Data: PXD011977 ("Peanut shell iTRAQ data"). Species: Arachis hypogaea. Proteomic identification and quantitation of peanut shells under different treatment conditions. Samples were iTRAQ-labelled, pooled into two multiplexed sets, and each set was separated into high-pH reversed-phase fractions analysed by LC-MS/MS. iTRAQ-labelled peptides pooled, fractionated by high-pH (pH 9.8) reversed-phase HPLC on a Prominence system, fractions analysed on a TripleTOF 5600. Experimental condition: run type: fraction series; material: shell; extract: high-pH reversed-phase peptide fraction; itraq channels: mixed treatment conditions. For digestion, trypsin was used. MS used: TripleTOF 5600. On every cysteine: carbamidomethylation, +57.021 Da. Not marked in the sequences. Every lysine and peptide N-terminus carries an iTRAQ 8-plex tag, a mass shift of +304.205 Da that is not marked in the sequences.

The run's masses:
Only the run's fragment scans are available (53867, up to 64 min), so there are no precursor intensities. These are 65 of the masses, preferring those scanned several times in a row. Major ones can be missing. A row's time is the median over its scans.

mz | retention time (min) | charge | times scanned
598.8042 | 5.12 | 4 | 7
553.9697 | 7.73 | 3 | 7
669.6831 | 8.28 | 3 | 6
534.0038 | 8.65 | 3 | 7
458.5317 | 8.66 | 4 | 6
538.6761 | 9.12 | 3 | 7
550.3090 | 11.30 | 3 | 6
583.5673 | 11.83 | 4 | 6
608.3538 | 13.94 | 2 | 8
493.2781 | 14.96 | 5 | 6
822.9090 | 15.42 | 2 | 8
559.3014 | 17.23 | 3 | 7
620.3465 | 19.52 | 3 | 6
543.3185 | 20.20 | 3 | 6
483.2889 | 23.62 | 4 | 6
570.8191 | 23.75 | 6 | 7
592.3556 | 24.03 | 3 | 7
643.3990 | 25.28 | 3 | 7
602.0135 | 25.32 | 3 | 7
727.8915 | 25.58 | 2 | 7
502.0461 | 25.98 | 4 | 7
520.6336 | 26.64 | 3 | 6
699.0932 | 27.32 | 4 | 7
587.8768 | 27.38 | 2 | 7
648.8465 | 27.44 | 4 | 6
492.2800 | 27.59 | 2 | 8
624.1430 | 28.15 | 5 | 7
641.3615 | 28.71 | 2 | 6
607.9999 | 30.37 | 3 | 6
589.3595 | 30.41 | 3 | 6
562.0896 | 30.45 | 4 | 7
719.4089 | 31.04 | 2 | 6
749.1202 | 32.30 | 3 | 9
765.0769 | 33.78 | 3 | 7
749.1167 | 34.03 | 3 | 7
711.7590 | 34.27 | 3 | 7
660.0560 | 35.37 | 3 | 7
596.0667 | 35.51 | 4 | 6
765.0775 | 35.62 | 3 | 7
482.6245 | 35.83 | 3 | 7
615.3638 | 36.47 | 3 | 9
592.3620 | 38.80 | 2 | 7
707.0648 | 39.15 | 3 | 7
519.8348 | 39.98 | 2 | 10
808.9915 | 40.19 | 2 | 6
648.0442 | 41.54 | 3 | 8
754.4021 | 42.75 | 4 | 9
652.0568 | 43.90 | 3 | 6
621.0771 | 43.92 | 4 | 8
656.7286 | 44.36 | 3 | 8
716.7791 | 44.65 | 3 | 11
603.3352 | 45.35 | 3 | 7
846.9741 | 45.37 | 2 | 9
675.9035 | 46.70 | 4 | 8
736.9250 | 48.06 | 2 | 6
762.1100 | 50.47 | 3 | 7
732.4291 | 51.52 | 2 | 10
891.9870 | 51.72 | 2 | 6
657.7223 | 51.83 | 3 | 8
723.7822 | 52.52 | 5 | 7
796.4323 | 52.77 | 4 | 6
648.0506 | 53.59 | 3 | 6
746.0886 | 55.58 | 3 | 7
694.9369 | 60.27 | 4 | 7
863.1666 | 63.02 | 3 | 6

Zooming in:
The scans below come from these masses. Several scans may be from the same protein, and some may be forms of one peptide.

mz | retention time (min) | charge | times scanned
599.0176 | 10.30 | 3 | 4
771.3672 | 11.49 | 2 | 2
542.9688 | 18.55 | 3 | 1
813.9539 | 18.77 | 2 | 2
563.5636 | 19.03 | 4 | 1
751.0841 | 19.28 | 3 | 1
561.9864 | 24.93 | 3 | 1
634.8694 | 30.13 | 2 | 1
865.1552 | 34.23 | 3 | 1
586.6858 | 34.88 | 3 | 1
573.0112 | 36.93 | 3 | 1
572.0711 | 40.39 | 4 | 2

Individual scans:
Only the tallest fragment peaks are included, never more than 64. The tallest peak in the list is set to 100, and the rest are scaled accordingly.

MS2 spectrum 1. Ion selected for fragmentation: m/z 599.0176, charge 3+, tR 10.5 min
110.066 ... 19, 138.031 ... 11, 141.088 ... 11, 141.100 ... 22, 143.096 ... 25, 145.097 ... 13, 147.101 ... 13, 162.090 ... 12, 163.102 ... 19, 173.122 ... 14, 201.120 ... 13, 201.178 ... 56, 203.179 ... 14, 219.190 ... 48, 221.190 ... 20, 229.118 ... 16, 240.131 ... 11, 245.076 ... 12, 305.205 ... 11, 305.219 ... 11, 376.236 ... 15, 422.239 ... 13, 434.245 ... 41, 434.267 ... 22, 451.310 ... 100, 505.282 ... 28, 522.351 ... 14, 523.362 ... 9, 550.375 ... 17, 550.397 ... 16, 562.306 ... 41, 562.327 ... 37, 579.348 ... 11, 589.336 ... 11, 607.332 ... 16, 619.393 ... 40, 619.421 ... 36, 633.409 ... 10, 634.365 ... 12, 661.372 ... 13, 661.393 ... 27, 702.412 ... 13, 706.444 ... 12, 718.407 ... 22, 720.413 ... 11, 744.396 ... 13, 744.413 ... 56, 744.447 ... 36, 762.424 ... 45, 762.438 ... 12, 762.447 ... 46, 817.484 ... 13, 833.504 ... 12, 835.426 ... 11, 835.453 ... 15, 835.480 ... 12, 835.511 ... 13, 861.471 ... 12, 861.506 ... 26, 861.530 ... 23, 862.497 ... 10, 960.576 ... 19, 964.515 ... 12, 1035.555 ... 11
Candidates:
#1 EAGVTVVESPAK - 0.99
Fragment assignments:
110.066 ... 19 "n/a", 138.031 ... 11 "n/a", 141.088 ... 11 "n/a", 141.100 ... 22 "n/a", 143.096 ... 25 "n/a", 145.097 ... 13 "n/a", 147.101 ... 13 "n/a", 162.090 ... 12 "n/a", 163.102 ... 19 "n/a", 173.122 ... 14 "n/a", 201.120 ... 13 "n/a", 201.178 ... 56 "n/a", 203.179 ... 14 "n/a", 219.190 ... 48 "n/a", 221.190 ... 20 "n/a", 229.118 ... 16 "n/a", 240.131 ... 11 "n/a", 245.076 ... 12 "n/a", 305.205 ... 11 "n/a", 305.219 ... 11 "n/a", 376.236 ... 15 "n/a", 422.239 ... 13 "n/a", 434.245 ... 41 "n/a", 434.267 ... 22 "n/a", 451.310 ... 100 "y1", 505.282 ... 28 "n/a", 522.351 ... 14 "y2", 523.362 ... 9 "n/a", 550.375 ... 17 "n/a", 550.397 ... 16 "n/a", 562.306 ... 41 "b3", 562.327 ... 37 "n/a", 579.348 ... 11 "n/a", 589.336 ... 11 "n/a", 607.332 ... 16 "n/a", 619.393 ... 40 "n/a", 619.421 ... 36 "n/a", 633.409 ... 10 "n/a", 634.365 ... 12 "n/a", 661.372 ... 13 "n/a", 661.393 ... 27 "b4", 702.412 ... 13 "n/a", 706.444 ... 12 "y4", 718.407 ... 22 "n/a", 720.413 ... 11 "n/a", 744.396 ... 13 "n/a", 744.413 ... 56 "b5-H2O", 744.447 ... 36 "n/a", 762.424 ... 45 "b5", 762.438 ... 12 "n/a", 762.447 ... 46 "n/a", 817.484 ... 13 "y5-H2O", 833.504 ... 12 "a6", 835.426 ... 11 "n/a", 835.453 ... 15 "n/a", 835.480 ... 12 "y5", 835.511 ... 13 "n/a", 861.471 ... 12 "n/a", 861.506 ... 26 "b6", 861.530 ... 23 "n/a", 862.497 ... 10 "n/a", 960.576 ... 19 "b7", 964.515 ... 12 "n/a", 1035.555 ... 11 "n/a"

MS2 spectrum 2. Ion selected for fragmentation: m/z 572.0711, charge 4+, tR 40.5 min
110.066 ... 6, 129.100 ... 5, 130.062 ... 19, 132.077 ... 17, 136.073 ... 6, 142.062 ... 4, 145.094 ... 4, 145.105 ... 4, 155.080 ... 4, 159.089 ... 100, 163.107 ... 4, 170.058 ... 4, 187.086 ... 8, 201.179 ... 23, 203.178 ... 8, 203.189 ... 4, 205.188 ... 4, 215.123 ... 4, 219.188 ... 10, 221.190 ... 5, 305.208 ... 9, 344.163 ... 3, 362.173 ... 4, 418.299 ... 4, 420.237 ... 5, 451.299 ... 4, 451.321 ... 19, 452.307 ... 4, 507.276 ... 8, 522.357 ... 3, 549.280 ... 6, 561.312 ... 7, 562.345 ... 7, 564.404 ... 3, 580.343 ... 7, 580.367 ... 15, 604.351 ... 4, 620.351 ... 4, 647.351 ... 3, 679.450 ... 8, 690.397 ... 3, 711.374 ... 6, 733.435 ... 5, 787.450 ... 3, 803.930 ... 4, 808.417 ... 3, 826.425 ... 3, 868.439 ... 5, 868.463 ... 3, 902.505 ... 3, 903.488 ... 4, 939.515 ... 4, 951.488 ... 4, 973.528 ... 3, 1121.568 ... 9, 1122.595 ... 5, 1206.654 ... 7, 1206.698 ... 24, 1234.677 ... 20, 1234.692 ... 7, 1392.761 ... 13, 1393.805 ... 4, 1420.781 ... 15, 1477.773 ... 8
Candidates:
#1 DEYRVPGLWWVEK - 0.99
Fragment assignments:
110.066 ... 6 "n/a", 129.100 ... 5 "n/a", 130.062 ... 19 "n/a", 132.077 ... 17 "n/a", 136.073 ... 6 "Imm-Y", 142.062 ... 4 "n/a", 145.094 ... 4 "n/a", 145.105 ... 4 "n/a", 155.080 ... 4 "int PG", 159.089 ... 100 "Imm-W", 163.107 ... 4 "n/a", 170.058 ... 4 "n/a", 187.086 ... 8 "n/a", 201.179 ... 23 "n/a", 203.178 ... 8 "n/a", 203.189 ... 4 "n/a", 205.188 ... 4 "n/a", 215.123 ... 4 "n/a", 219.188 ... 10 "n/a", 221.190 ... 5 "n/a", 305.208 ... 9 "n/a", 344.163 ... 3 "n/a", 362.173 ... 4 "n/a", 418.299 ... 4 "n/a", 420.237 ... 5 "b1", 451.299 ... 4 "n/a", 451.321 ... 19 "y1", 452.307 ... 4 "n/a", 507.276 ... 8 "n/a", 522.357 ... 3 "n/a", 549.280 ... 6 "b2", 561.312 ... 7 "n/a", 562.345 ... 7 "y2-H2O", 564.404 ... 3 "n/a", 580.343 ... 7 "n/a", 580.367 ... 15 "y2", 604.351 ... 4 "n/a", 620.351 ... 4 "n/a", 647.351 ... 3 "n/a", 679.450 ... 8 "n/a", 690.397 ... 3 "n/a", 711.374 ... 6 "n/a", 733.435 ... 5 "n/a", 787.450 ... 3 "y10²⁺", 803.930 ... 4 "b10²⁺", 808.417 ... 3 "n/a", 826.425 ... 3 "n/a", 868.439 ... 5 "b4", 868.463 ... 3 "n/a", 902.505 ... 3 "n/a", 903.488 ... 4 "n/a", 939.515 ... 4 "n/a", 951.488 ... 4 "n/a", 973.528 ... 3 "n/a", 1121.568 ... 9 "b7", 1122.595 ... 5 "n/a", 1206.654 ... 7 "n/a", 1206.698 ... 24 "n/a", 1234.677 ... 20 "b8", 1234.692 ... 7 "n/a", 1392.761 ... 13 "a9", 1393.805 ... 4 "n/a", 1420.781 ... 15 "b9", 1477.773 ... 8 "n/a"

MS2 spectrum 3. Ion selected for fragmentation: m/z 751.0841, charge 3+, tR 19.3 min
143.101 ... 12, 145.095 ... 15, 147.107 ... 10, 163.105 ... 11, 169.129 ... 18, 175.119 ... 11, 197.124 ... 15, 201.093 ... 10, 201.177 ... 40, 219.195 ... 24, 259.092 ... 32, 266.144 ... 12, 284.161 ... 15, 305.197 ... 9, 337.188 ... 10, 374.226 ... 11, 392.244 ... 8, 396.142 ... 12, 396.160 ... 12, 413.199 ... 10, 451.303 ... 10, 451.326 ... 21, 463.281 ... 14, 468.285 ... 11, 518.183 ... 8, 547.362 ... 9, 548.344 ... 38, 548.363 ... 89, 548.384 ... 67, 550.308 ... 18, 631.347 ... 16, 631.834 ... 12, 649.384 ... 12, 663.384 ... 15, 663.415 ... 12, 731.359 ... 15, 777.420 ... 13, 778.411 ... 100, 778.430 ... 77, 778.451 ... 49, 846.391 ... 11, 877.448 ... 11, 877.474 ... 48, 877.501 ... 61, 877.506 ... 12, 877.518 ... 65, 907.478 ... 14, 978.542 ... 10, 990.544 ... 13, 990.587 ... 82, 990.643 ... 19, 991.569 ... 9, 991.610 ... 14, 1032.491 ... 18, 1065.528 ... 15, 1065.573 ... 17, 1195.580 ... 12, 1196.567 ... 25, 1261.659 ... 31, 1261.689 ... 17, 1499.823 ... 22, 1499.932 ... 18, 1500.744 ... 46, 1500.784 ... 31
Candidates:
#1 SASVEVIPVSAEDDPK - 0.99
Fragment assignments:
143.101 ... 12 "n/a", 145.095 ... 15 "n/a", 147.107 ... 10 "n/a", 163.105 ... 11 "n/a", 169.129 ... 18 "n/a", 175.119 ... 11 "n/a", 197.124 ... 15 "n/a", 201.093 ... 10 "n/a", 201.177 ... 40 "n/a", 219.195 ... 24 "n/a", 259.092 ... 32 "n/a", 266.144 ... 12 "n/a", 284.161 ... 15 "int PVS", 305.197 ... 9 "n/a", 337.188 ... 10 "n/a", 374.226 ... 11 "n/a", 392.244 ... 8 "b1", 396.142 ... 12 "n/a", 396.160 ... 12 "n/a", 413.199 ... 10 "n/a", 451.303 ... 10 "n/a", 451.326 ... 21 "y1", 463.281 ... 14 "b2", 468.285 ... 11 "n/a", 518.183 ... 8 "n/a", 547.362 ... 9 "n/a", 548.344 ... 38 "n/a", 548.363 ... 89 "y2", 548.384 ... 67 "n/a", 550.308 ... 18 "b3", 631.347 ... 16 "n/a", 631.834 ... 12 "n/a", 649.384 ... 12 "b4", 663.384 ... 15 "n/a", 663.415 ... 12 "n/a", 731.359 ... 15 "n/a", 777.420 ... 13 "n/a", 778.411 ... 100 "n/a", 778.430 ... 77 "b5", 778.451 ... 49 "n/a", 846.391 ... 11 "n/a", 877.448 ... 11 "n/a", 877.474 ... 48 "n/a", 877.501 ... 61 "b6", 877.506 ... 12 "n/a", 877.518 ... 65 "n/a", 907.478 ... 14 "y5", 978.542 ... 10 "n/a", 990.544 ... 13 "n/a", 990.587 ... 82 "b7", 990.643 ... 19 "n/a", 991.569 ... 9 "n/a", 991.610 ... 14 "n/a", 1032.491 ... 18 "n/a", 1065.528 ... 15 "y7", 1065.573 ... 17 "n/a", 1195.580 ... 12 "n/a", 1196.567 ... 25 "n/a", 1261.659 ... 31 "y9", 1261.689 ... 17 "n/a", 1499.823 ... 22 "n/a", 1499.932 ... 18 "n/a", 1500.744 ... 46 "n/a", 1500.784 ... 31 "n/a"

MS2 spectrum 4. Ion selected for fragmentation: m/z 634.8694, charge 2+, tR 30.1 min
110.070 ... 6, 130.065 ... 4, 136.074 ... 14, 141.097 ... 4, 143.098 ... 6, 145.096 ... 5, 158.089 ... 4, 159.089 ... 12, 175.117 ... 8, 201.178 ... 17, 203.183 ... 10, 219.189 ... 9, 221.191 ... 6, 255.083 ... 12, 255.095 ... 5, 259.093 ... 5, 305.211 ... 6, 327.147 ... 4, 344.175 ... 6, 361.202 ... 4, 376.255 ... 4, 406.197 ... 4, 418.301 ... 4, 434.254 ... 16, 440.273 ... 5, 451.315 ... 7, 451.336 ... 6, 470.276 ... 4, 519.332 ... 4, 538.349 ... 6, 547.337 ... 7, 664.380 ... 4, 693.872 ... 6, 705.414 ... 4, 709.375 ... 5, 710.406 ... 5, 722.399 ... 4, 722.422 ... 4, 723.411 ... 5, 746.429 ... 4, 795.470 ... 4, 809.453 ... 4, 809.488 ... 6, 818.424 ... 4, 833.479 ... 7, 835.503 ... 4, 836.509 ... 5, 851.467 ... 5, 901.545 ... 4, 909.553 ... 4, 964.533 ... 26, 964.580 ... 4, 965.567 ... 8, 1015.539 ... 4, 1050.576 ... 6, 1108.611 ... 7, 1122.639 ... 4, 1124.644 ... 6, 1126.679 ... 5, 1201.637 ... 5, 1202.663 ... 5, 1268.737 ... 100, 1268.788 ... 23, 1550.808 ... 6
Candidates:
#1 EIYVVWR - 0.95
Fragment assignments:
110.070 ... 6 "n/a", 130.065 ... 4 "n/a", 136.074 ... 14 "Imm-Y", 141.097 ... 4 "n/a", 143.098 ... 6 "n/a", 145.096 ... 5 "n/a", 158.089 ... 4 "n/a", 159.089 ... 12 "Imm-W", 175.117 ... 8 "y1", 201.178 ... 17 "n/a", 203.183 ... 10 "n/a", 219.189 ... 9 "n/a", 221.191 ... 6 "n/a", 255.083 ... 12 "n/a", 255.095 ... 5 "n/a", 259.093 ... 5 "n/a", 305.211 ... 6 "tag ion", 327.147 ... 4 "n/a", 344.175 ... 6 "y2-NH3", 361.202 ... 4 "y2", 376.255 ... 4 "n/a", 406.197 ... 4 "n/a", 418.301 ... 4 "n/a", 434.254 ... 16 "b1", 440.273 ... 5 "n/a", 451.315 ... 7 "n/a", 451.336 ... 6 "n/a", 470.276 ... 4 "n/a", 519.332 ... 4 "n/a", 538.349 ... 6 "n/a", 547.337 ... 7 "b2", 664.380 ... 4 "n/a", 693.872 ... 6 "n/a", 705.414 ... 4 "n/a", 709.375 ... 5 "n/a", 710.406 ... 5 "b3", 722.399 ... 4 "y5", 722.422 ... 4 "n/a", 723.411 ... 5 "n/a", 746.429 ... 4 "n/a", 795.470 ... 4 "n/a", 809.453 ... 4 "n/a", 809.488 ... 6 "n/a", 818.424 ... 4 "n/a", 833.479 ... 7 "n/a", 835.503 ... 4 "n/a", 836.509 ... 5 "n/a", 851.467 ... 5 "n/a", 901.545 ... 4 "n/a", 909.553 ... 4 "n/a", 964.533 ... 26 "n/a", 964.580 ... 4 "n/a", 965.567 ... 8 "n/a", 1015.539 ... 4 "n/a", 1050.576 ... 6 "n/a", 1108.611 ... 7 "n/a", 1122.639 ... 4 "n/a", 1124.644 ... 6 "n/a", 1126.679 ... 5 "n/a", 1201.637 ... 5 "n/a", 1202.663 ... 5 "n/a", 1268.737 ... 100 "precursor", 1268.788 ... 23 "n/a", 1550.808 ... 6 "n/a"

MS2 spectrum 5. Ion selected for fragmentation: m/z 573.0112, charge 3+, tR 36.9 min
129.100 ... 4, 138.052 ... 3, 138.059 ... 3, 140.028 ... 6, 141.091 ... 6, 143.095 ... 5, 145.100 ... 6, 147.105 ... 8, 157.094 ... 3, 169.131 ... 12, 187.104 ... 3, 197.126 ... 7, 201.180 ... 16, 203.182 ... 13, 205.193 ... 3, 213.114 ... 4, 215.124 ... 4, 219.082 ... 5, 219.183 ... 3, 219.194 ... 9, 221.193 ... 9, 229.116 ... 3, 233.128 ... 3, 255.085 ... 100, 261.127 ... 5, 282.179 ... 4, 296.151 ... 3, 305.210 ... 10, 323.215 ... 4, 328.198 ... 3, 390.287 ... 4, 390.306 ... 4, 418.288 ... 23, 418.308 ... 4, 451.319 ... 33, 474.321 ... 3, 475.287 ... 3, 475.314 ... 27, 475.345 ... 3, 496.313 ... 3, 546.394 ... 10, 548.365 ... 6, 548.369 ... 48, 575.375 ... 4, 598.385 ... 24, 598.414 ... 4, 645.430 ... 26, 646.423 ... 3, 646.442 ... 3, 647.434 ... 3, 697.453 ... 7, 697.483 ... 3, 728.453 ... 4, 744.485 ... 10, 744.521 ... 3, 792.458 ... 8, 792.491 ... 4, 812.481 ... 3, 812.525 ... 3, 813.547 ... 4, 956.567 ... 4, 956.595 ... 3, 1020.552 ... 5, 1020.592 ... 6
Candidates:
#1 IGVAM[+15.9949]LDVFK - 0.99
Fragment assignments:
129.100 ... 4 "n/a", 138.052 ... 3 "n/a", 138.059 ... 3 "n/a", 140.028 ... 6 "n/a", 141.091 ... 6 "n/a", 143.095 ... 5 "n/a", 145.100 ... 6 "n/a", 147.105 ... 8 "n/a", 157.094 ... 3 "n/a", 169.131 ... 12 "n/a", 187.104 ... 3 "n/a", 197.126 ... 7 "n/a", 201.180 ... 16 "n/a", 203.182 ... 13 "n/a", 205.193 ... 3 "n/a", 213.114 ... 4 "n/a", 215.124 ... 4 "n/a", 219.082 ... 5 "n/a", 219.183 ... 3 "n/a", 219.194 ... 9 "n/a", 221.193 ... 9 "n/a", 229.116 ... 3 "n/a", 233.128 ... 3 "n/a", 255.085 ... 100 "n/a", 261.127 ... 5 "n/a", 282.179 ... 4 "n/a", 296.151 ... 3 "n/a", 305.210 ... 10 "tag ion", 323.215 ... 4 "n/a", 328.198 ... 3 "n/a", 390.287 ... 4 "n/a", 390.306 ... 4 "a1", 418.288 ... 23 "b1", 418.308 ... 4 "n/a", 451.319 ... 33 "y1", 474.321 ... 3 "n/a", 475.287 ... 3 "n/a", 475.314 ... 27 "b2", 475.345 ... 3 "n/a", 496.313 ... 3 "n/a", 546.394 ... 10 "a3", 548.365 ... 6 "n/a", 548.369 ... 48 "n/a", 575.375 ... 4 "n/a", 598.385 ... 24 "y2", 598.414 ... 4 "n/a", 645.430 ... 26 "b4", 646.423 ... 3 "n/a", 646.442 ... 3 "n/a", 647.434 ... 3 "n/a", 697.453 ... 7 "y3", 697.483 ... 3 "n/a", 728.453 ... 4 "n/a", 744.485 ... 10 "n/a", 744.521 ... 3 "n/a", 792.458 ... 8 "b5", 792.491 ... 4 "n/a", 812.481 ... 3 "y4", 812.525 ... 3 "n/a", 813.547 ... 4 "n/a", 956.567 ... 4 "b7-CH4SO", 956.595 ... 3 "n/a", 1020.552 ... 5 "b7", 1020.592 ... 6 "n/a"

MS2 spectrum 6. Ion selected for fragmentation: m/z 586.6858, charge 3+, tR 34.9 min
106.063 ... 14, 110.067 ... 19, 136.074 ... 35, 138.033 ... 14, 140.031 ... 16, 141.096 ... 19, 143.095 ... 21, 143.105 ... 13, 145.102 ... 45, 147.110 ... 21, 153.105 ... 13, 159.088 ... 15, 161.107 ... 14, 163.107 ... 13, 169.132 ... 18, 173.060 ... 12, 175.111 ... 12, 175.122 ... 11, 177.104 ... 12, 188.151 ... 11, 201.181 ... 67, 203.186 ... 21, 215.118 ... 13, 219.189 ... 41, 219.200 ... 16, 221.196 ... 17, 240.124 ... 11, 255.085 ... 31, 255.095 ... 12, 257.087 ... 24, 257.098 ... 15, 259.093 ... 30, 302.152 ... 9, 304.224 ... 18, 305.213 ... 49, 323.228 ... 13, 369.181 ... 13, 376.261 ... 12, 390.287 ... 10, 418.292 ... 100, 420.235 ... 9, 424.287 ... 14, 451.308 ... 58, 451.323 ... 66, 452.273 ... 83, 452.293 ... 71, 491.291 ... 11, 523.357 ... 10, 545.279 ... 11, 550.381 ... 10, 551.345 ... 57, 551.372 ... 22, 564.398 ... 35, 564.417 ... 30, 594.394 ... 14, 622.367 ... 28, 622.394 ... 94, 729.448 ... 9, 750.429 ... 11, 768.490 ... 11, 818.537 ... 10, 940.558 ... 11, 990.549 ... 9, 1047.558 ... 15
Candidates:
#1 FVAPVGDGFLK - 0.99
Fragment assignments:
106.063 ... 14 "n/a", 110.067 ... 19 "n/a", 136.074 ... 35 "n/a", 138.033 ... 14 "n/a", 140.031 ... 16 "n/a", 141.096 ... 19 "n/a", 143.095 ... 21 "n/a", 143.105 ... 13 "n/a", 145.102 ... 45 "n/a", 147.110 ... 21 "n/a", 153.105 ... 13 "n/a", 159.088 ... 15 "n/a", 161.107 ... 14 "n/a", 163.107 ... 13 "n/a", 169.132 ... 18 "n/a", 173.060 ... 12 "n/a", 175.111 ... 12 "n/a", 175.122 ... 11 "n/a", 177.104 ... 12 "n/a", 188.151 ... 11 "n/a", 201.181 ... 67 "n/a", 203.186 ... 21 "n/a", 215.118 ... 13 "n/a", 219.189 ... 41 "n/a", 219.200 ... 16 "n/a", 221.196 ... 17 "n/a", 240.124 ... 11 "n/a", 255.085 ... 31 "n/a", 255.095 ... 12 "n/a", 257.087 ... 24 "n/a", 257.098 ... 15 "n/a", 259.093 ... 30 "n/a", 302.152 ... 9 "n/a", 304.224 ... 18 "n/a", 305.213 ... 49 "tag ion", 323.228 ... 13 "n/a", 369.181 ... 13 "n/a", 376.261 ... 12 "n/a", 390.287 ... 10 "n/a", 418.292 ... 100 "n/a", 420.235 ... 9 "n/a", 424.287 ... 14 "a1", 451.308 ... 58 "n/a", 451.323 ... 66 "y1", 452.273 ... 83 "b1", 452.293 ... 71 "n/a", 491.291 ... 11 "n/a", 523.357 ... 10 "a2", 545.279 ... 11 "n/a", 550.381 ... 10 "n/a", 551.345 ... 57 "b2", 551.372 ... 22 "n/a", 564.398 ... 35 "y2", 564.417 ... 30 "n/a", 594.394 ... 14 "a3", 622.367 ... 28 "n/a", 622.394 ... 94 "b3", 729.448 ... 9 "n/a", 750.429 ... 11 "n/a", 768.490 ... 11 "y4", 818.537 ... 10 "n/a", 940.558 ... 11 "y6", 990.549 ... 9 "b7", 1047.558 ... 15 "b8"

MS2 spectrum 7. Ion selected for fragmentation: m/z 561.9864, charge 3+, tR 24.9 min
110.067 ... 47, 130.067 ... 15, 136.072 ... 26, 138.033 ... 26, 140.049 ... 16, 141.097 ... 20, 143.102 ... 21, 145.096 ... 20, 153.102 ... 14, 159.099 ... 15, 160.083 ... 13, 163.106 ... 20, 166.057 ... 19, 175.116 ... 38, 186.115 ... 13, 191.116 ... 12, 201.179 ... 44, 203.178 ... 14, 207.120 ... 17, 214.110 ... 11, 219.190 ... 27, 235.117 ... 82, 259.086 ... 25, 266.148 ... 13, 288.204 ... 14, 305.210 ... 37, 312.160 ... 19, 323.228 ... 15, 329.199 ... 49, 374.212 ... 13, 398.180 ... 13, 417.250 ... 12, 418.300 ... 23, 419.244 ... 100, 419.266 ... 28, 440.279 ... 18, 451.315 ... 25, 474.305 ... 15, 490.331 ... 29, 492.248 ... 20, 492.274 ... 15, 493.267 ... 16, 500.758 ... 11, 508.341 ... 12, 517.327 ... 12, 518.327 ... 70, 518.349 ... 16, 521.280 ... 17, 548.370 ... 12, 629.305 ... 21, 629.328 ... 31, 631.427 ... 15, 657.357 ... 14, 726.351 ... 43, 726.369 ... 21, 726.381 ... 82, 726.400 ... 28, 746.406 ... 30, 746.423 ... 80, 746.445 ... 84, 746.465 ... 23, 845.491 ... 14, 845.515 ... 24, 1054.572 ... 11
Candidates:
#1 NVIDVIPHYPGR - 0.99
Fragment assignments:
110.067 ... 47 "n/a", 130.067 ... 15 "n/a", 136.072 ... 26 "n/a", 138.033 ... 26 "n/a", 140.049 ... 16 "n/a", 141.097 ... 20 "n/a", 143.102 ... 21 "n/a", 145.096 ... 20 "n/a", 153.102 ... 14 "n/a", 159.099 ... 15 "n/a", 160.083 ... 13 "n/a", 163.106 ... 20 "n/a", 166.057 ... 19 "n/a", 175.116 ... 38 "y1", 186.115 ... 13 "n/a", 191.116 ... 12 "n/a", 201.179 ... 44 "n/a", 203.178 ... 14 "n/a", 207.120 ... 17 "n/a", 214.110 ... 11 "n/a", 219.190 ... 27 "n/a", 235.117 ... 82 "n/a", 259.086 ... 25 "n/a", 266.148 ... 13 "n/a", 288.204 ... 14 "n/a", 305.210 ... 37 "n/a", 312.160 ... 19 "n/a", 323.228 ... 15 "n/a", 329.199 ... 49 "y3", 374.212 ... 13 "n/a", 398.180 ... 13 "n/a", 417.250 ... 12 "n/a", 418.300 ... 23 "n/a", 419.244 ... 100 "n/a", 419.266 ... 28 "n/a", 440.279 ... 18 "n/a", 451.315 ... 25 "n/a", 474.305 ... 15 "n/a", 490.331 ... 29 "a2", 492.248 ... 20 "y4", 492.274 ... 15 "n/a", 493.267 ... 16 "n/a", 500.758 ... 11 "n/a", 508.341 ... 12 "n/a", 517.327 ... 12 "n/a", 518.327 ... 70 "b2", 518.349 ... 16 "n/a", 521.280 ... 17 "n/a", 548.370 ... 12 "n/a", 629.305 ... 21 "y5", 629.328 ... 31 "n/a", 631.427 ... 15 "n/a", 657.357 ... 14 "n/a", 726.351 ... 43 "n/a", 726.369 ... 21 "y6", 726.381 ... 82 "n/a", 726.400 ... 28 "n/a", 746.406 ... 30 "n/a", 746.423 ... 80 "b11-H2O²⁺", 746.445 ... 84 "b4", 746.465 ... 23 "n/a", 845.491 ... 14 "n/a", 845.515 ... 24 "b5", 1054.572 ... 11 "n/a"

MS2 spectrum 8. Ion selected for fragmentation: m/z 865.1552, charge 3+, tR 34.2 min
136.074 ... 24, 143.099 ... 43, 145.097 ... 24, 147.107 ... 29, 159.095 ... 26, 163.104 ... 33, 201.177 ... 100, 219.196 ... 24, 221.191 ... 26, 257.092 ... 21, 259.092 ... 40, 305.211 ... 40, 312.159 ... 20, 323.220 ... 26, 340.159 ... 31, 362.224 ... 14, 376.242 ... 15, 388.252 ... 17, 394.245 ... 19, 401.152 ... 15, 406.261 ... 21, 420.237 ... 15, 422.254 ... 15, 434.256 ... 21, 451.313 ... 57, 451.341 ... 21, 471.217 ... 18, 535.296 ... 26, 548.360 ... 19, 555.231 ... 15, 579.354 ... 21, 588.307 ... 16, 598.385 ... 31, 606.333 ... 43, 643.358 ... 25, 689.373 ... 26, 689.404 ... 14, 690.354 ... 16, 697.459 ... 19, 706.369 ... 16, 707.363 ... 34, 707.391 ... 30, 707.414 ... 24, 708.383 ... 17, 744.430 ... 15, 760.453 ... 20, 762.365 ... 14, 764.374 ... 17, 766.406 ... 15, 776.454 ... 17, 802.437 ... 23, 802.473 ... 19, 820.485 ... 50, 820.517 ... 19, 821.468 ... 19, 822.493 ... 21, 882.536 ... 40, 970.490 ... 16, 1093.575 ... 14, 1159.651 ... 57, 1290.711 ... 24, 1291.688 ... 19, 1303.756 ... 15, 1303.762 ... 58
Candidates:
#1 TEATIPGGQMPPNIGQVFK - 0.99
Fragment assignments:
136.074 ... 24 "n/a", 143.099 ... 43 "n/a", 145.097 ... 24 "n/a", 147.107 ... 29 "n/a", 159.095 ... 26 "n/a", 163.104 ... 33 "n/a", 201.177 ... 100 "n/a", 219.196 ... 24 "n/a", 221.191 ... 26 "n/a", 257.092 ... 21 "n/a", 259.092 ... 40 "n/a", 305.211 ... 40 "tag ion", 312.159 ... 20 "n/a", 323.220 ... 26 "n/a", 340.159 ... 31 "int PGGQ", 362.224 ... 14 "n/a", 376.242 ... 15 "n/a", 388.252 ... 17 "n/a", 394.245 ... 19 "n/a", 401.152 ... 15 "n/a", 406.261 ... 21 "b1", 420.237 ... 15 "n/a", 422.254 ... 15 "n/a", 434.256 ... 21 "n/a", 451.313 ... 57 "y1", 451.341 ... 21 "n/a", 471.217 ... 18 "n/a", 535.296 ... 26 "b2", 548.360 ... 19 "n/a", 555.231 ... 15 "n/a", 579.354 ... 21 "n/a", 588.307 ... 16 "n/a", 598.385 ... 31 "y2", 606.333 ... 43 "b3", 643.358 ... 25 "n/a", 689.373 ... 26 "b4-H2O", 689.404 ... 14 "n/a", 690.354 ... 16 "n/a", 697.459 ... 19 "y3", 706.369 ... 16 "n/a", 707.363 ... 34 "n/a", 707.391 ... 30 "b4", 707.414 ... 24 "n/a", 708.383 ... 17 "n/a", 744.430 ... 15 "n/a", 760.453 ... 20 "n/a", 762.365 ... 14 "n/a", 764.374 ... 17 "n/a", 766.406 ... 15 "n/a", 776.454 ... 17 "n/a", 802.437 ... 23 "n/a", 802.473 ... 19 "b5-H2O", 820.485 ... 50 "b5", 820.517 ... 19 "n/a", 821.468 ... 19 "n/a", 822.493 ... 21 "n/a", 882.536 ... 40 "y5", 970.490 ... 16 "n/a", 1093.575 ... 14 "n/a", 1159.651 ... 57 "n/a", 1290.711 ... 24 "n/a", 1291.688 ... 19 "n/a", 1303.756 ... 15 "n/a", 1303.762 ... 58 "y9"

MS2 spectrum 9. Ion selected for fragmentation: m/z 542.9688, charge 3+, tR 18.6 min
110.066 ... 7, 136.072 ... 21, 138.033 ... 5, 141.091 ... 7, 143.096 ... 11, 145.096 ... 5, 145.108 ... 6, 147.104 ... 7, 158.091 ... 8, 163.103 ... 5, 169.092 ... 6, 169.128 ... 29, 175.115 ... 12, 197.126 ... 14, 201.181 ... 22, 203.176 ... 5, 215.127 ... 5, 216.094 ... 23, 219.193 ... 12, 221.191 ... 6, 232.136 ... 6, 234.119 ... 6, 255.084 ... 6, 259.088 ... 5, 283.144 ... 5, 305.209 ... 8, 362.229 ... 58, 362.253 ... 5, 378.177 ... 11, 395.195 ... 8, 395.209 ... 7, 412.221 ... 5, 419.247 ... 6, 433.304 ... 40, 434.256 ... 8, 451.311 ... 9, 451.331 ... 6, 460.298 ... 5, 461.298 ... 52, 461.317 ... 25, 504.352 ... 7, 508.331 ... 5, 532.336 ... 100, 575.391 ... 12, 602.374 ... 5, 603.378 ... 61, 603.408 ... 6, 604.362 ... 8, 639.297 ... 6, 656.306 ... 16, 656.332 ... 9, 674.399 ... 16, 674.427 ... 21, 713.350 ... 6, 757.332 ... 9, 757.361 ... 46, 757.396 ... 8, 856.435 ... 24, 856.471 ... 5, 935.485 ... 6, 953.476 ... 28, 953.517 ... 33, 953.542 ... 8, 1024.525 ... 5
Candidates:
#1 GVAAAPVTNFYGR - 0.99
Fragment assignments:
110.066 ... 7 "n/a", 136.072 ... 21 "n/a", 138.033 ... 5 "n/a", 141.091 ... 7 "n/a", 143.096 ... 11 "n/a", 145.096 ... 5 "n/a", 145.108 ... 6 "n/a", 147.104 ... 7 "n/a", 158.091 ... 8 "y1-NH3", 163.103 ... 5 "n/a", 169.092 ... 6 "n/a", 169.128 ... 29 "n/a", 175.115 ... 12 "n/a", 197.126 ... 14 "int PV", 201.181 ... 22 "n/a", 203.176 ... 5 "n/a", 215.127 ... 5 "n/a", 216.094 ... 23 "n/a", 219.193 ... 12 "n/a", 221.191 ... 6 "n/a", 232.136 ... 6 "y2", 234.119 ... 6 "n/a", 255.084 ... 6 "n/a", 259.088 ... 5 "n/a", 283.144 ... 5 "n/a", 305.209 ... 8 "tag ion", 362.229 ... 58 "b1", 362.253 ... 5 "n/a", 378.177 ... 11 "y3-NH3", 395.195 ... 8 "n/a", 395.209 ... 7 "y3", 412.221 ... 5 "n/a", 419.247 ... 6 "n/a", 433.304 ... 40 "a2", 434.256 ... 8 "n/a", 451.311 ... 9 "n/a", 451.331 ... 6 "n/a", 460.298 ... 5 "n/a", 461.298 ... 52 "b2", 461.317 ... 25 "n/a", 504.352 ... 7 "a3", 508.331 ... 5 "n/a", 532.336 ... 100 "b3", 575.391 ... 12 "n/a", 602.374 ... 5 "n/a", 603.378 ... 61 "b4", 603.408 ... 6 "n/a", 604.362 ... 8 "n/a", 639.297 ... 6 "y5-NH3", 656.306 ... 16 "y5", 656.332 ... 9 "n/a", 674.399 ... 16 "n/a", 674.427 ... 21 "b5", 713.350 ... 6 "n/a", 757.332 ... 9 "n/a", 757.361 ... 46 "y6", 757.396 ... 8 "n/a", 856.435 ... 24 "y7", 856.471 ... 5 "n/a", 935.485 ... 6 "y8-H2O", 953.476 ... 28 "y8", 953.517 ... 33 "n/a", 953.542 ... 8 "n/a", 1024.525 ... 5 "y9"

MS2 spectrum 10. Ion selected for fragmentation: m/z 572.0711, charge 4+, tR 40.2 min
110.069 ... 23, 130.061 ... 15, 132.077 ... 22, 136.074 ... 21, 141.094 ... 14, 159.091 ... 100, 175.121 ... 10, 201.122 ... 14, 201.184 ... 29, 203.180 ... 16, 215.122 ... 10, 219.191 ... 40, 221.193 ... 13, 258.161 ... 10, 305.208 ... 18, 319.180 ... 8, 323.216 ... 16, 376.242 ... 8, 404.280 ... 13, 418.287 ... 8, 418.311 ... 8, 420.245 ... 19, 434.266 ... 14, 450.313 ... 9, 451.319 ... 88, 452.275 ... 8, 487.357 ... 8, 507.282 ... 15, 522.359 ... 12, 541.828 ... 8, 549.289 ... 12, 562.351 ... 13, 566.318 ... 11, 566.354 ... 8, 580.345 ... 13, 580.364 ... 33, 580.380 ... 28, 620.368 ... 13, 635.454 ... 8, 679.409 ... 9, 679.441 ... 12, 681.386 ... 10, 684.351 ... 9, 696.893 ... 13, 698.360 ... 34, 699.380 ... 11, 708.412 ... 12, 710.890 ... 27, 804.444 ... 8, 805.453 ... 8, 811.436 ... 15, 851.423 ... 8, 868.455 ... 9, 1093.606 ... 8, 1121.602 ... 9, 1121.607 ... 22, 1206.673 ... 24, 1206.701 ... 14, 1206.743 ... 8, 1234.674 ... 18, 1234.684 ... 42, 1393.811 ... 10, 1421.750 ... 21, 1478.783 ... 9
The same precursor as scan 2 and at about the same time. Recurring here: scan 2's b1, b2, b4, b8, y1 and y2.
Candidates:
#1 DEYRVPGLWWVEK - 0.99
Fragment assignments:
110.069 ... 23 "n/a", 130.061 ... 15 "n/a", 132.077 ... 22 "n/a", 136.074 ... 21 "Imm-Y", 141.094 ... 14 "n/a", 159.091 ... 100 "Imm-W", 175.121 ... 10 "n/a", 201.122 ... 14 "n/a", 201.184 ... 29 "n/a", 203.180 ... 16 "n/a", 215.122 ... 10 "n/a", 219.191 ... 40 "n/a", 221.193 ... 13 "n/a", 258.161 ... 10 "n/a", 305.208 ... 18 "n/a", 319.180 ... 8 "n/a", 323.216 ... 16 "n/a", 376.242 ... 8 "n/a", 404.280 ... 13 "n/a", 418.287 ... 8 "n/a", 418.311 ... 8 "n/a", 420.245 ... 19 "b1", 434.266 ... 14 "n/a", 450.313 ... 9 "n/a", 451.319 ... 88 "y1", 452.275 ... 8 "n/a", 487.357 ... 8 "n/a", 507.282 ... 15 "n/a", 522.359 ... 12 "n/a", 541.828 ... 8 "n/a", 549.289 ... 12 "b2", 562.351 ... 13 "y2-H2O", 566.318 ... 11 "n/a", 566.354 ... 8 "n/a", 580.345 ... 13 "n/a", 580.364 ... 33 "y2", 580.380 ... 28 "n/a", 620.368 ... 13 "n/a", 635.454 ... 8 "n/a", 679.409 ... 9 "n/a", 679.441 ... 12 "y3", 681.386 ... 10 "n/a", 684.351 ... 9 "a3", 696.893 ... 13 "n/a", 698.360 ... 34 "n/a", 699.380 ... 11 "n/a", 708.412 ... 12 "n/a", 710.890 ... 27 "b9²⁺", 804.444 ... 8 "n/a", 805.453 ... 8 "n/a", 811.436 ... 15 "n/a", 851.423 ... 8 "b4-NH3", 868.455 ... 9 "b4", 1093.606 ... 8 "a7", 1121.602 ... 9 "b7", 1121.607 ... 22 "n/a", 1206.673 ... 24 "n/a", 1206.701 ... 14 "n/a", 1206.743 ... 8 "n/a", 1234.674 ... 18 "b8", 1234.684 ... 42 "n/a", 1393.811 ... 10 "n/a", 1421.750 ... 21 "n/a", 1478.783 ... 9 "n/a"

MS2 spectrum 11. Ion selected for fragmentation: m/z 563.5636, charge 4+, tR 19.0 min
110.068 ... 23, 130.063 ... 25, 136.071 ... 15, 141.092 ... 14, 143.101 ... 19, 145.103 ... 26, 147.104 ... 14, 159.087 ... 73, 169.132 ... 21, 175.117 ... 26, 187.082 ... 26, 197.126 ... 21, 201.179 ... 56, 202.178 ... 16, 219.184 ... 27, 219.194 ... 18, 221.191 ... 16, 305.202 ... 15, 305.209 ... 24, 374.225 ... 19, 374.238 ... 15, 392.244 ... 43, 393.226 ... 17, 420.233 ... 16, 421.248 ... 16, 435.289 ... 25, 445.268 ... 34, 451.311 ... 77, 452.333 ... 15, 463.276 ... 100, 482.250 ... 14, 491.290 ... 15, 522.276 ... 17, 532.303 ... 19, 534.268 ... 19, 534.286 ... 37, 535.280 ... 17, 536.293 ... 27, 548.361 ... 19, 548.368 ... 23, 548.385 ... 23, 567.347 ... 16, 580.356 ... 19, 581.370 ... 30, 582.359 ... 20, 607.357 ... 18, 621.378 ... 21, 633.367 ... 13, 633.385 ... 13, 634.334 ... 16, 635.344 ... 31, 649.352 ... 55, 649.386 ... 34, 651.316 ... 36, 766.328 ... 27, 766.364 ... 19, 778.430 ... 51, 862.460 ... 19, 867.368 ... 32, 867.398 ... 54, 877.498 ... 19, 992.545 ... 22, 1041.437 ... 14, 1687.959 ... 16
The same neutral mass as scan 3, at another charge and at about the same time. The peaks in common include that scan's b1, b2, b4, b5, b6 and y2.
Candidates:
#1 SASVEVIPVSAEDDPK - 0.90
Fragment assignments:
110.068 ... 23 "n/a", 130.063 ... 25 "n/a", 136.071 ... 15 "n/a", 141.092 ... 14 "n/a", 143.101 ... 19 "n/a", 145.103 ... 26 "n/a", 147.104 ... 14 "n/a", 159.087 ... 73 "n/a", 169.132 ... 21 "n/a", 175.117 ... 26 "n/a", 187.082 ... 26 "n/a", 197.126 ... 21 "n/a", 201.179 ... 56 "n/a", 202.178 ... 16 "n/a", 219.184 ... 27 "n/a", 219.194 ... 18 "n/a", 221.191 ... 16 "n/a", 305.202 ... 15 "n/a", 305.209 ... 24 "tag ion", 374.225 ... 19 "n/a", 374.238 ... 15 "n/a", 392.244 ... 43 "b1", 393.226 ... 17 "n/a", 420.233 ... 16 "n/a", 421.248 ... 16 "n/a", 435.289 ... 25 "a2", 445.268 ... 34 "b2-H2O", 451.311 ... 77 "y1", 452.333 ... 15 "n/a", 463.276 ... 100 "b2", 482.250 ... 14 "n/a", 491.290 ... 15 "n/a", 522.276 ... 17 "n/a", 532.303 ... 19 "b3-H2O", 534.268 ... 19 "n/a", 534.286 ... 37 "n/a", 535.280 ... 17 "n/a", 536.293 ... 27 "n/a", 548.361 ... 19 "n/a", 548.368 ... 23 "y2", 548.385 ... 23 "n/a", 567.347 ... 16 "n/a", 580.356 ... 19 "n/a", 581.370 ... 30 "n/a", 582.359 ... 20 "n/a", 607.357 ... 18 "n/a", 621.378 ... 21 "n/a", 633.367 ... 13 "n/a", 633.385 ... 13 "n/a", 634.334 ... 16 "n/a", 635.344 ... 31 "n/a", 649.352 ... 55 "n/a", 649.386 ... 34 "b4", 651.316 ... 36 "n/a", 766.328 ... 27 "n/a", 766.364 ... 19 "n/a", 778.430 ... 51 "b5", 862.460 ... 19 "n/a", 867.368 ... 32 "n/a", 867.398 ... 54 "n/a", 877.498 ... 19 "b6", 992.545 ... 22 "n/a", 1041.437 ... 14 "n/a", 1687.959 ... 16 "n/a"

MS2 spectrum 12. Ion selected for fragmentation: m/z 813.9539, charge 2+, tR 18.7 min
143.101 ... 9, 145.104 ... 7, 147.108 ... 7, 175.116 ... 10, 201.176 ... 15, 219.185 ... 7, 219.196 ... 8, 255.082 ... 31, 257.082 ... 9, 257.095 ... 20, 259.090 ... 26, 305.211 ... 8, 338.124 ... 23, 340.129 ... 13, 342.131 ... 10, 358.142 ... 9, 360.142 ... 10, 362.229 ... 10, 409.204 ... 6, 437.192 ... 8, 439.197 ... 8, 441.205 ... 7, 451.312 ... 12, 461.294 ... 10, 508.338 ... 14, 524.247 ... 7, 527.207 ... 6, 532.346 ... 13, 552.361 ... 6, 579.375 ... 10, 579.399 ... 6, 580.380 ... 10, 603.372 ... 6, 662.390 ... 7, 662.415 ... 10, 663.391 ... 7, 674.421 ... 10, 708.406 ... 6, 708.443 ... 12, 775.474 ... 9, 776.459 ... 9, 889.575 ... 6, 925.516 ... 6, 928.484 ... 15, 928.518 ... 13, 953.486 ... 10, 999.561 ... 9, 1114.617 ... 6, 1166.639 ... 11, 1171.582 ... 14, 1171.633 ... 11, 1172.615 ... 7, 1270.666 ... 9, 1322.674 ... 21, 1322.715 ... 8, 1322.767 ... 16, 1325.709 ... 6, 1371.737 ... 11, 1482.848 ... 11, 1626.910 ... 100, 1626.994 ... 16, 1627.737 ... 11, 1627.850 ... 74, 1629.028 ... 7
Same neutral mass as scan 9, in a different charge state and at about the same time. Recurring here: scan 9's b1, b2, b3, b4, b5 and y8.
Candidates:
#1 GVAAAPVTNFYGR - 0.90
Fragment assignments:
143.101 ... 9 "n/a", 145.104 ... 7 "n/a", 147.108 ... 7 "n/a", 175.116 ... 10 "y1", 201.176 ... 15 "n/a", 219.185 ... 7 "n/a", 219.196 ... 8 "n/a", 255.082 ... 31 "n/a", 257.082 ... 9 "n/a", 257.095 ... 20 "n/a", 259.090 ... 26 "n/a", 305.211 ... 8 "tag ion", 338.124 ... 23 "n/a", 340.129 ... 13 "n/a", 342.131 ... 10 "n/a", 358.142 ... 9 "n/a", 360.142 ... 10 "n/a", 362.229 ... 10 "b1", 409.204 ... 6 "n/a", 437.192 ... 8 "n/a", 439.197 ... 8 "n/a", 441.205 ... 7 "n/a", 451.312 ... 12 "n/a", 461.294 ... 10 "b2", 508.338 ... 14 "n/a", 524.247 ... 7 "n/a", 527.207 ... 6 "n/a", 532.346 ... 13 "b3", 552.361 ... 6 "n/a", 579.375 ... 10 "n/a", 579.399 ... 6 "n/a", 580.380 ... 10 "n/a", 603.372 ... 6 "b4", 662.390 ... 7 "n/a", 662.415 ... 10 "n/a", 663.391 ... 7 "n/a", 674.421 ... 10 "b5", 708.406 ... 6 "n/a", 708.443 ... 12 "n/a", 775.474 ... 9 "n/a", 776.459 ... 9 "n/a", 889.575 ... 6 "n/a", 925.516 ... 6 "n/a", 928.484 ... 15 "n/a", 928.518 ... 13 "n/a", 953.486 ... 10 "y8", 999.561 ... 9 "n/a", 1114.617 ... 6 "n/a", 1166.639 ... 11 "n/a", 1171.582 ... 14 "n/a", 1171.633 ... 11 "n/a", 1172.615 ... 7 "n/a", 1270.666 ... 9 "n/a", 1322.674 ... 21 "n/a", 1322.715 ... 8 "n/a", 1322.767 ... 16 "n/a", 1325.709 ... 6 "n/a", 1371.737 ... 11 "n/a", 1482.848 ... 11 "n/a", 1626.910 ... 100 "n/a", 1626.994 ... 16 "n/a", 1627.737 ... 11 "n/a", 1627.850 ... 74 "n/a", 1629.028 ... 7 "n/a"

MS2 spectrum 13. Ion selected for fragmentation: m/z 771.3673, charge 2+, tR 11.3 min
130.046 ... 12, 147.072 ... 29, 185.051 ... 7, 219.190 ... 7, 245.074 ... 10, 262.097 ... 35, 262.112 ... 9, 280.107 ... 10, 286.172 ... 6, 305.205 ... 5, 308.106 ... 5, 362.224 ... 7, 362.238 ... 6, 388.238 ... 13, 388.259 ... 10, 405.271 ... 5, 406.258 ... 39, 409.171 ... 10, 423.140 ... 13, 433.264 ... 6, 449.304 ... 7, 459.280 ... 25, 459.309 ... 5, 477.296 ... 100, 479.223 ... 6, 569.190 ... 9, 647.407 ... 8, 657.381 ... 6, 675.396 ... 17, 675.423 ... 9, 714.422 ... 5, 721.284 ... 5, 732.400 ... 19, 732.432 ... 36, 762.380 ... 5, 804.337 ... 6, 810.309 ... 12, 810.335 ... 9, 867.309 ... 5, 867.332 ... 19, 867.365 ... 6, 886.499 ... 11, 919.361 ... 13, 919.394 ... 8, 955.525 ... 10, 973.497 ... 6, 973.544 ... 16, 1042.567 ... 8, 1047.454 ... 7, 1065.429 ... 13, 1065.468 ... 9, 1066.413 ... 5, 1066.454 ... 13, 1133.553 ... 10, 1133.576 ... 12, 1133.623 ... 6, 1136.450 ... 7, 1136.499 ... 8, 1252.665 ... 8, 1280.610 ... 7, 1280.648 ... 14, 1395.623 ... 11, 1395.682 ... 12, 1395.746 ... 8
Candidates:
#1 TAPTGPGSCFDQ - 0.99
Fragment assignments:
130.046 ... 12 "n/a", 147.072 ... 29 "n/a", 185.051 ... 7 "n/a", 219.190 ... 7 "n/a", 245.074 ... 10 "y2-NH3", 262.097 ... 35 "n/a", 262.112 ... 9 "n/a", 280.107 ... 10 "n/a", 286.172 ... 6 "n/a", 305.205 ... 5 "n/a", 308.106 ... 5 "int CF", 362.224 ... 7 "n/a", 362.238 ... 6 "n/a", 388.238 ... 13 "n/a", 388.259 ... 10 "n/a", 405.271 ... 5 "n/a", 406.258 ... 39 "b1", 409.171 ... 10 "y3", 423.140 ... 13 "n/a", 433.264 ... 6 "n/a", 449.304 ... 7 "a2", 459.280 ... 25 "b2-H2O", 459.309 ... 5 "n/a", 477.296 ... 100 "b2", 479.223 ... 6 "n/a", 569.190 ... 9 "n/a", 647.407 ... 8 "a4", 657.381 ... 6 "b4-H2O", 675.396 ... 17 "b4", 675.423 ... 9 "n/a", 714.422 ... 5 "n/a", 721.284 ... 5 "n/a", 732.400 ... 19 "n/a", 732.432 ... 36 "b5", 762.380 ... 5 "n/a", 804.337 ... 6 "n/a", 810.309 ... 12 "y7", 810.335 ... 9 "n/a", 867.309 ... 5 "n/a", 867.332 ... 19 "y8", 867.365 ... 6 "n/a", 886.499 ... 11 "b7", 919.361 ... 13 "n/a", 919.394 ... 8 "n/a", 955.525 ... 10 "b8-H2O", 973.497 ... 6 "n/a", 973.544 ... 16 "n/a", 1042.567 ... 8 "n/a", 1047.454 ... 7 "n/a", 1065.429 ... 13 "y10", 1065.468 ... 9 "n/a", 1066.413 ... 5 "n/a", 1066.454 ... 13 "n/a", 1133.553 ... 10 "b9", 1133.576 ... 12 "n/a", 1133.623 ... 6 "n/a", 1136.450 ... 7 "y11", 1136.499 ... 8 "n/a", 1252.665 ... 8 "n/a", 1280.610 ... 7 "b10", 1280.648 ... 14 "n/a", 1395.623 ... 11 "n/a", 1395.682 ... 12 "n/a", 1395.746 ... 8 "n/a"

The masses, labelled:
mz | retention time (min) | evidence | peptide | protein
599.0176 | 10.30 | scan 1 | EAGVTVVESPAK | Succinate--CoA ligase [ADP-forming] subunit alpha, mitochondrial (A0A444YYS4)
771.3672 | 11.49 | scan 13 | TAPTGPGSCFDQ | Beta-hexosaminidase (A0A444XU92)
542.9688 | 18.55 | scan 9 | GVAAAPVTNFYGR | Beta-hexosaminidase (A0A444XU92)
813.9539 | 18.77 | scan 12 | GVAAAPVTNFYGR | Beta-hexosaminidase (A0A444XU92)
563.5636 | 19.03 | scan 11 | SASVEVIPVSAEDDPK | Pyruvate kinase (A0A444YX87)
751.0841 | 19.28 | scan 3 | SASVEVIPVSAEDDPK | Pyruvate kinase (A0A444YX87)
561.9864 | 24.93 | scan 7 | NVIDVIPHYPGR | Phospholipase A1 (A0A445A4R0)
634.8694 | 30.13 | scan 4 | EIYVVWR | Phospholipase A1 (A0A445A4R0)
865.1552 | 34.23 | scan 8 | TEATIPGGQMPPNIGQVFK | Pyruvate kinase (A0A444YX87)
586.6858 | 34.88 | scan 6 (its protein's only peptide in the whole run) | FVAPVGDGFLK | Glycosyltransferase (A0A445BF12) (rests on one peptide)
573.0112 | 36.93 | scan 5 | IGVAM[+15.9949]LDVFK | Succinate--CoA ligase [ADP-forming] subunit alpha, mitochondrial (A0A444YYS4)
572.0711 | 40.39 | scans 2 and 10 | DEYRVPGLWWVEK | Phospholipase A1 (A0A445A4R0)

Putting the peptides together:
- Scans 1 and 5: 2 peptides of Succinate--CoA ligase [ADP-forming] subunit alpha, mitochondrial (Ahy_B05g074385, A0A444YYS4). These scans cover residues 301-322 of its 328 residues.
- Scans 2, 4, 7 and 10: 3 peptides of Phospholipase A1 (Ahy_B03g066632, A0A445A4R0). These scans cover residues 132-138, 297-308 and 378-390 of its 419 residues.
- Scans 3, 8 and 11: 2 peptides of Pyruvate kinase (Ahy_B05g073874, A0A444YX87). These scans cover residues 64-79 and 435-453 of its 539 residues.
- Scans 9, 12 and 13: 2 peptides of Beta-hexosaminidase (Ahy_B09g099560, A0A444XU92). These scans cover residues 522-546 of its 546 residues.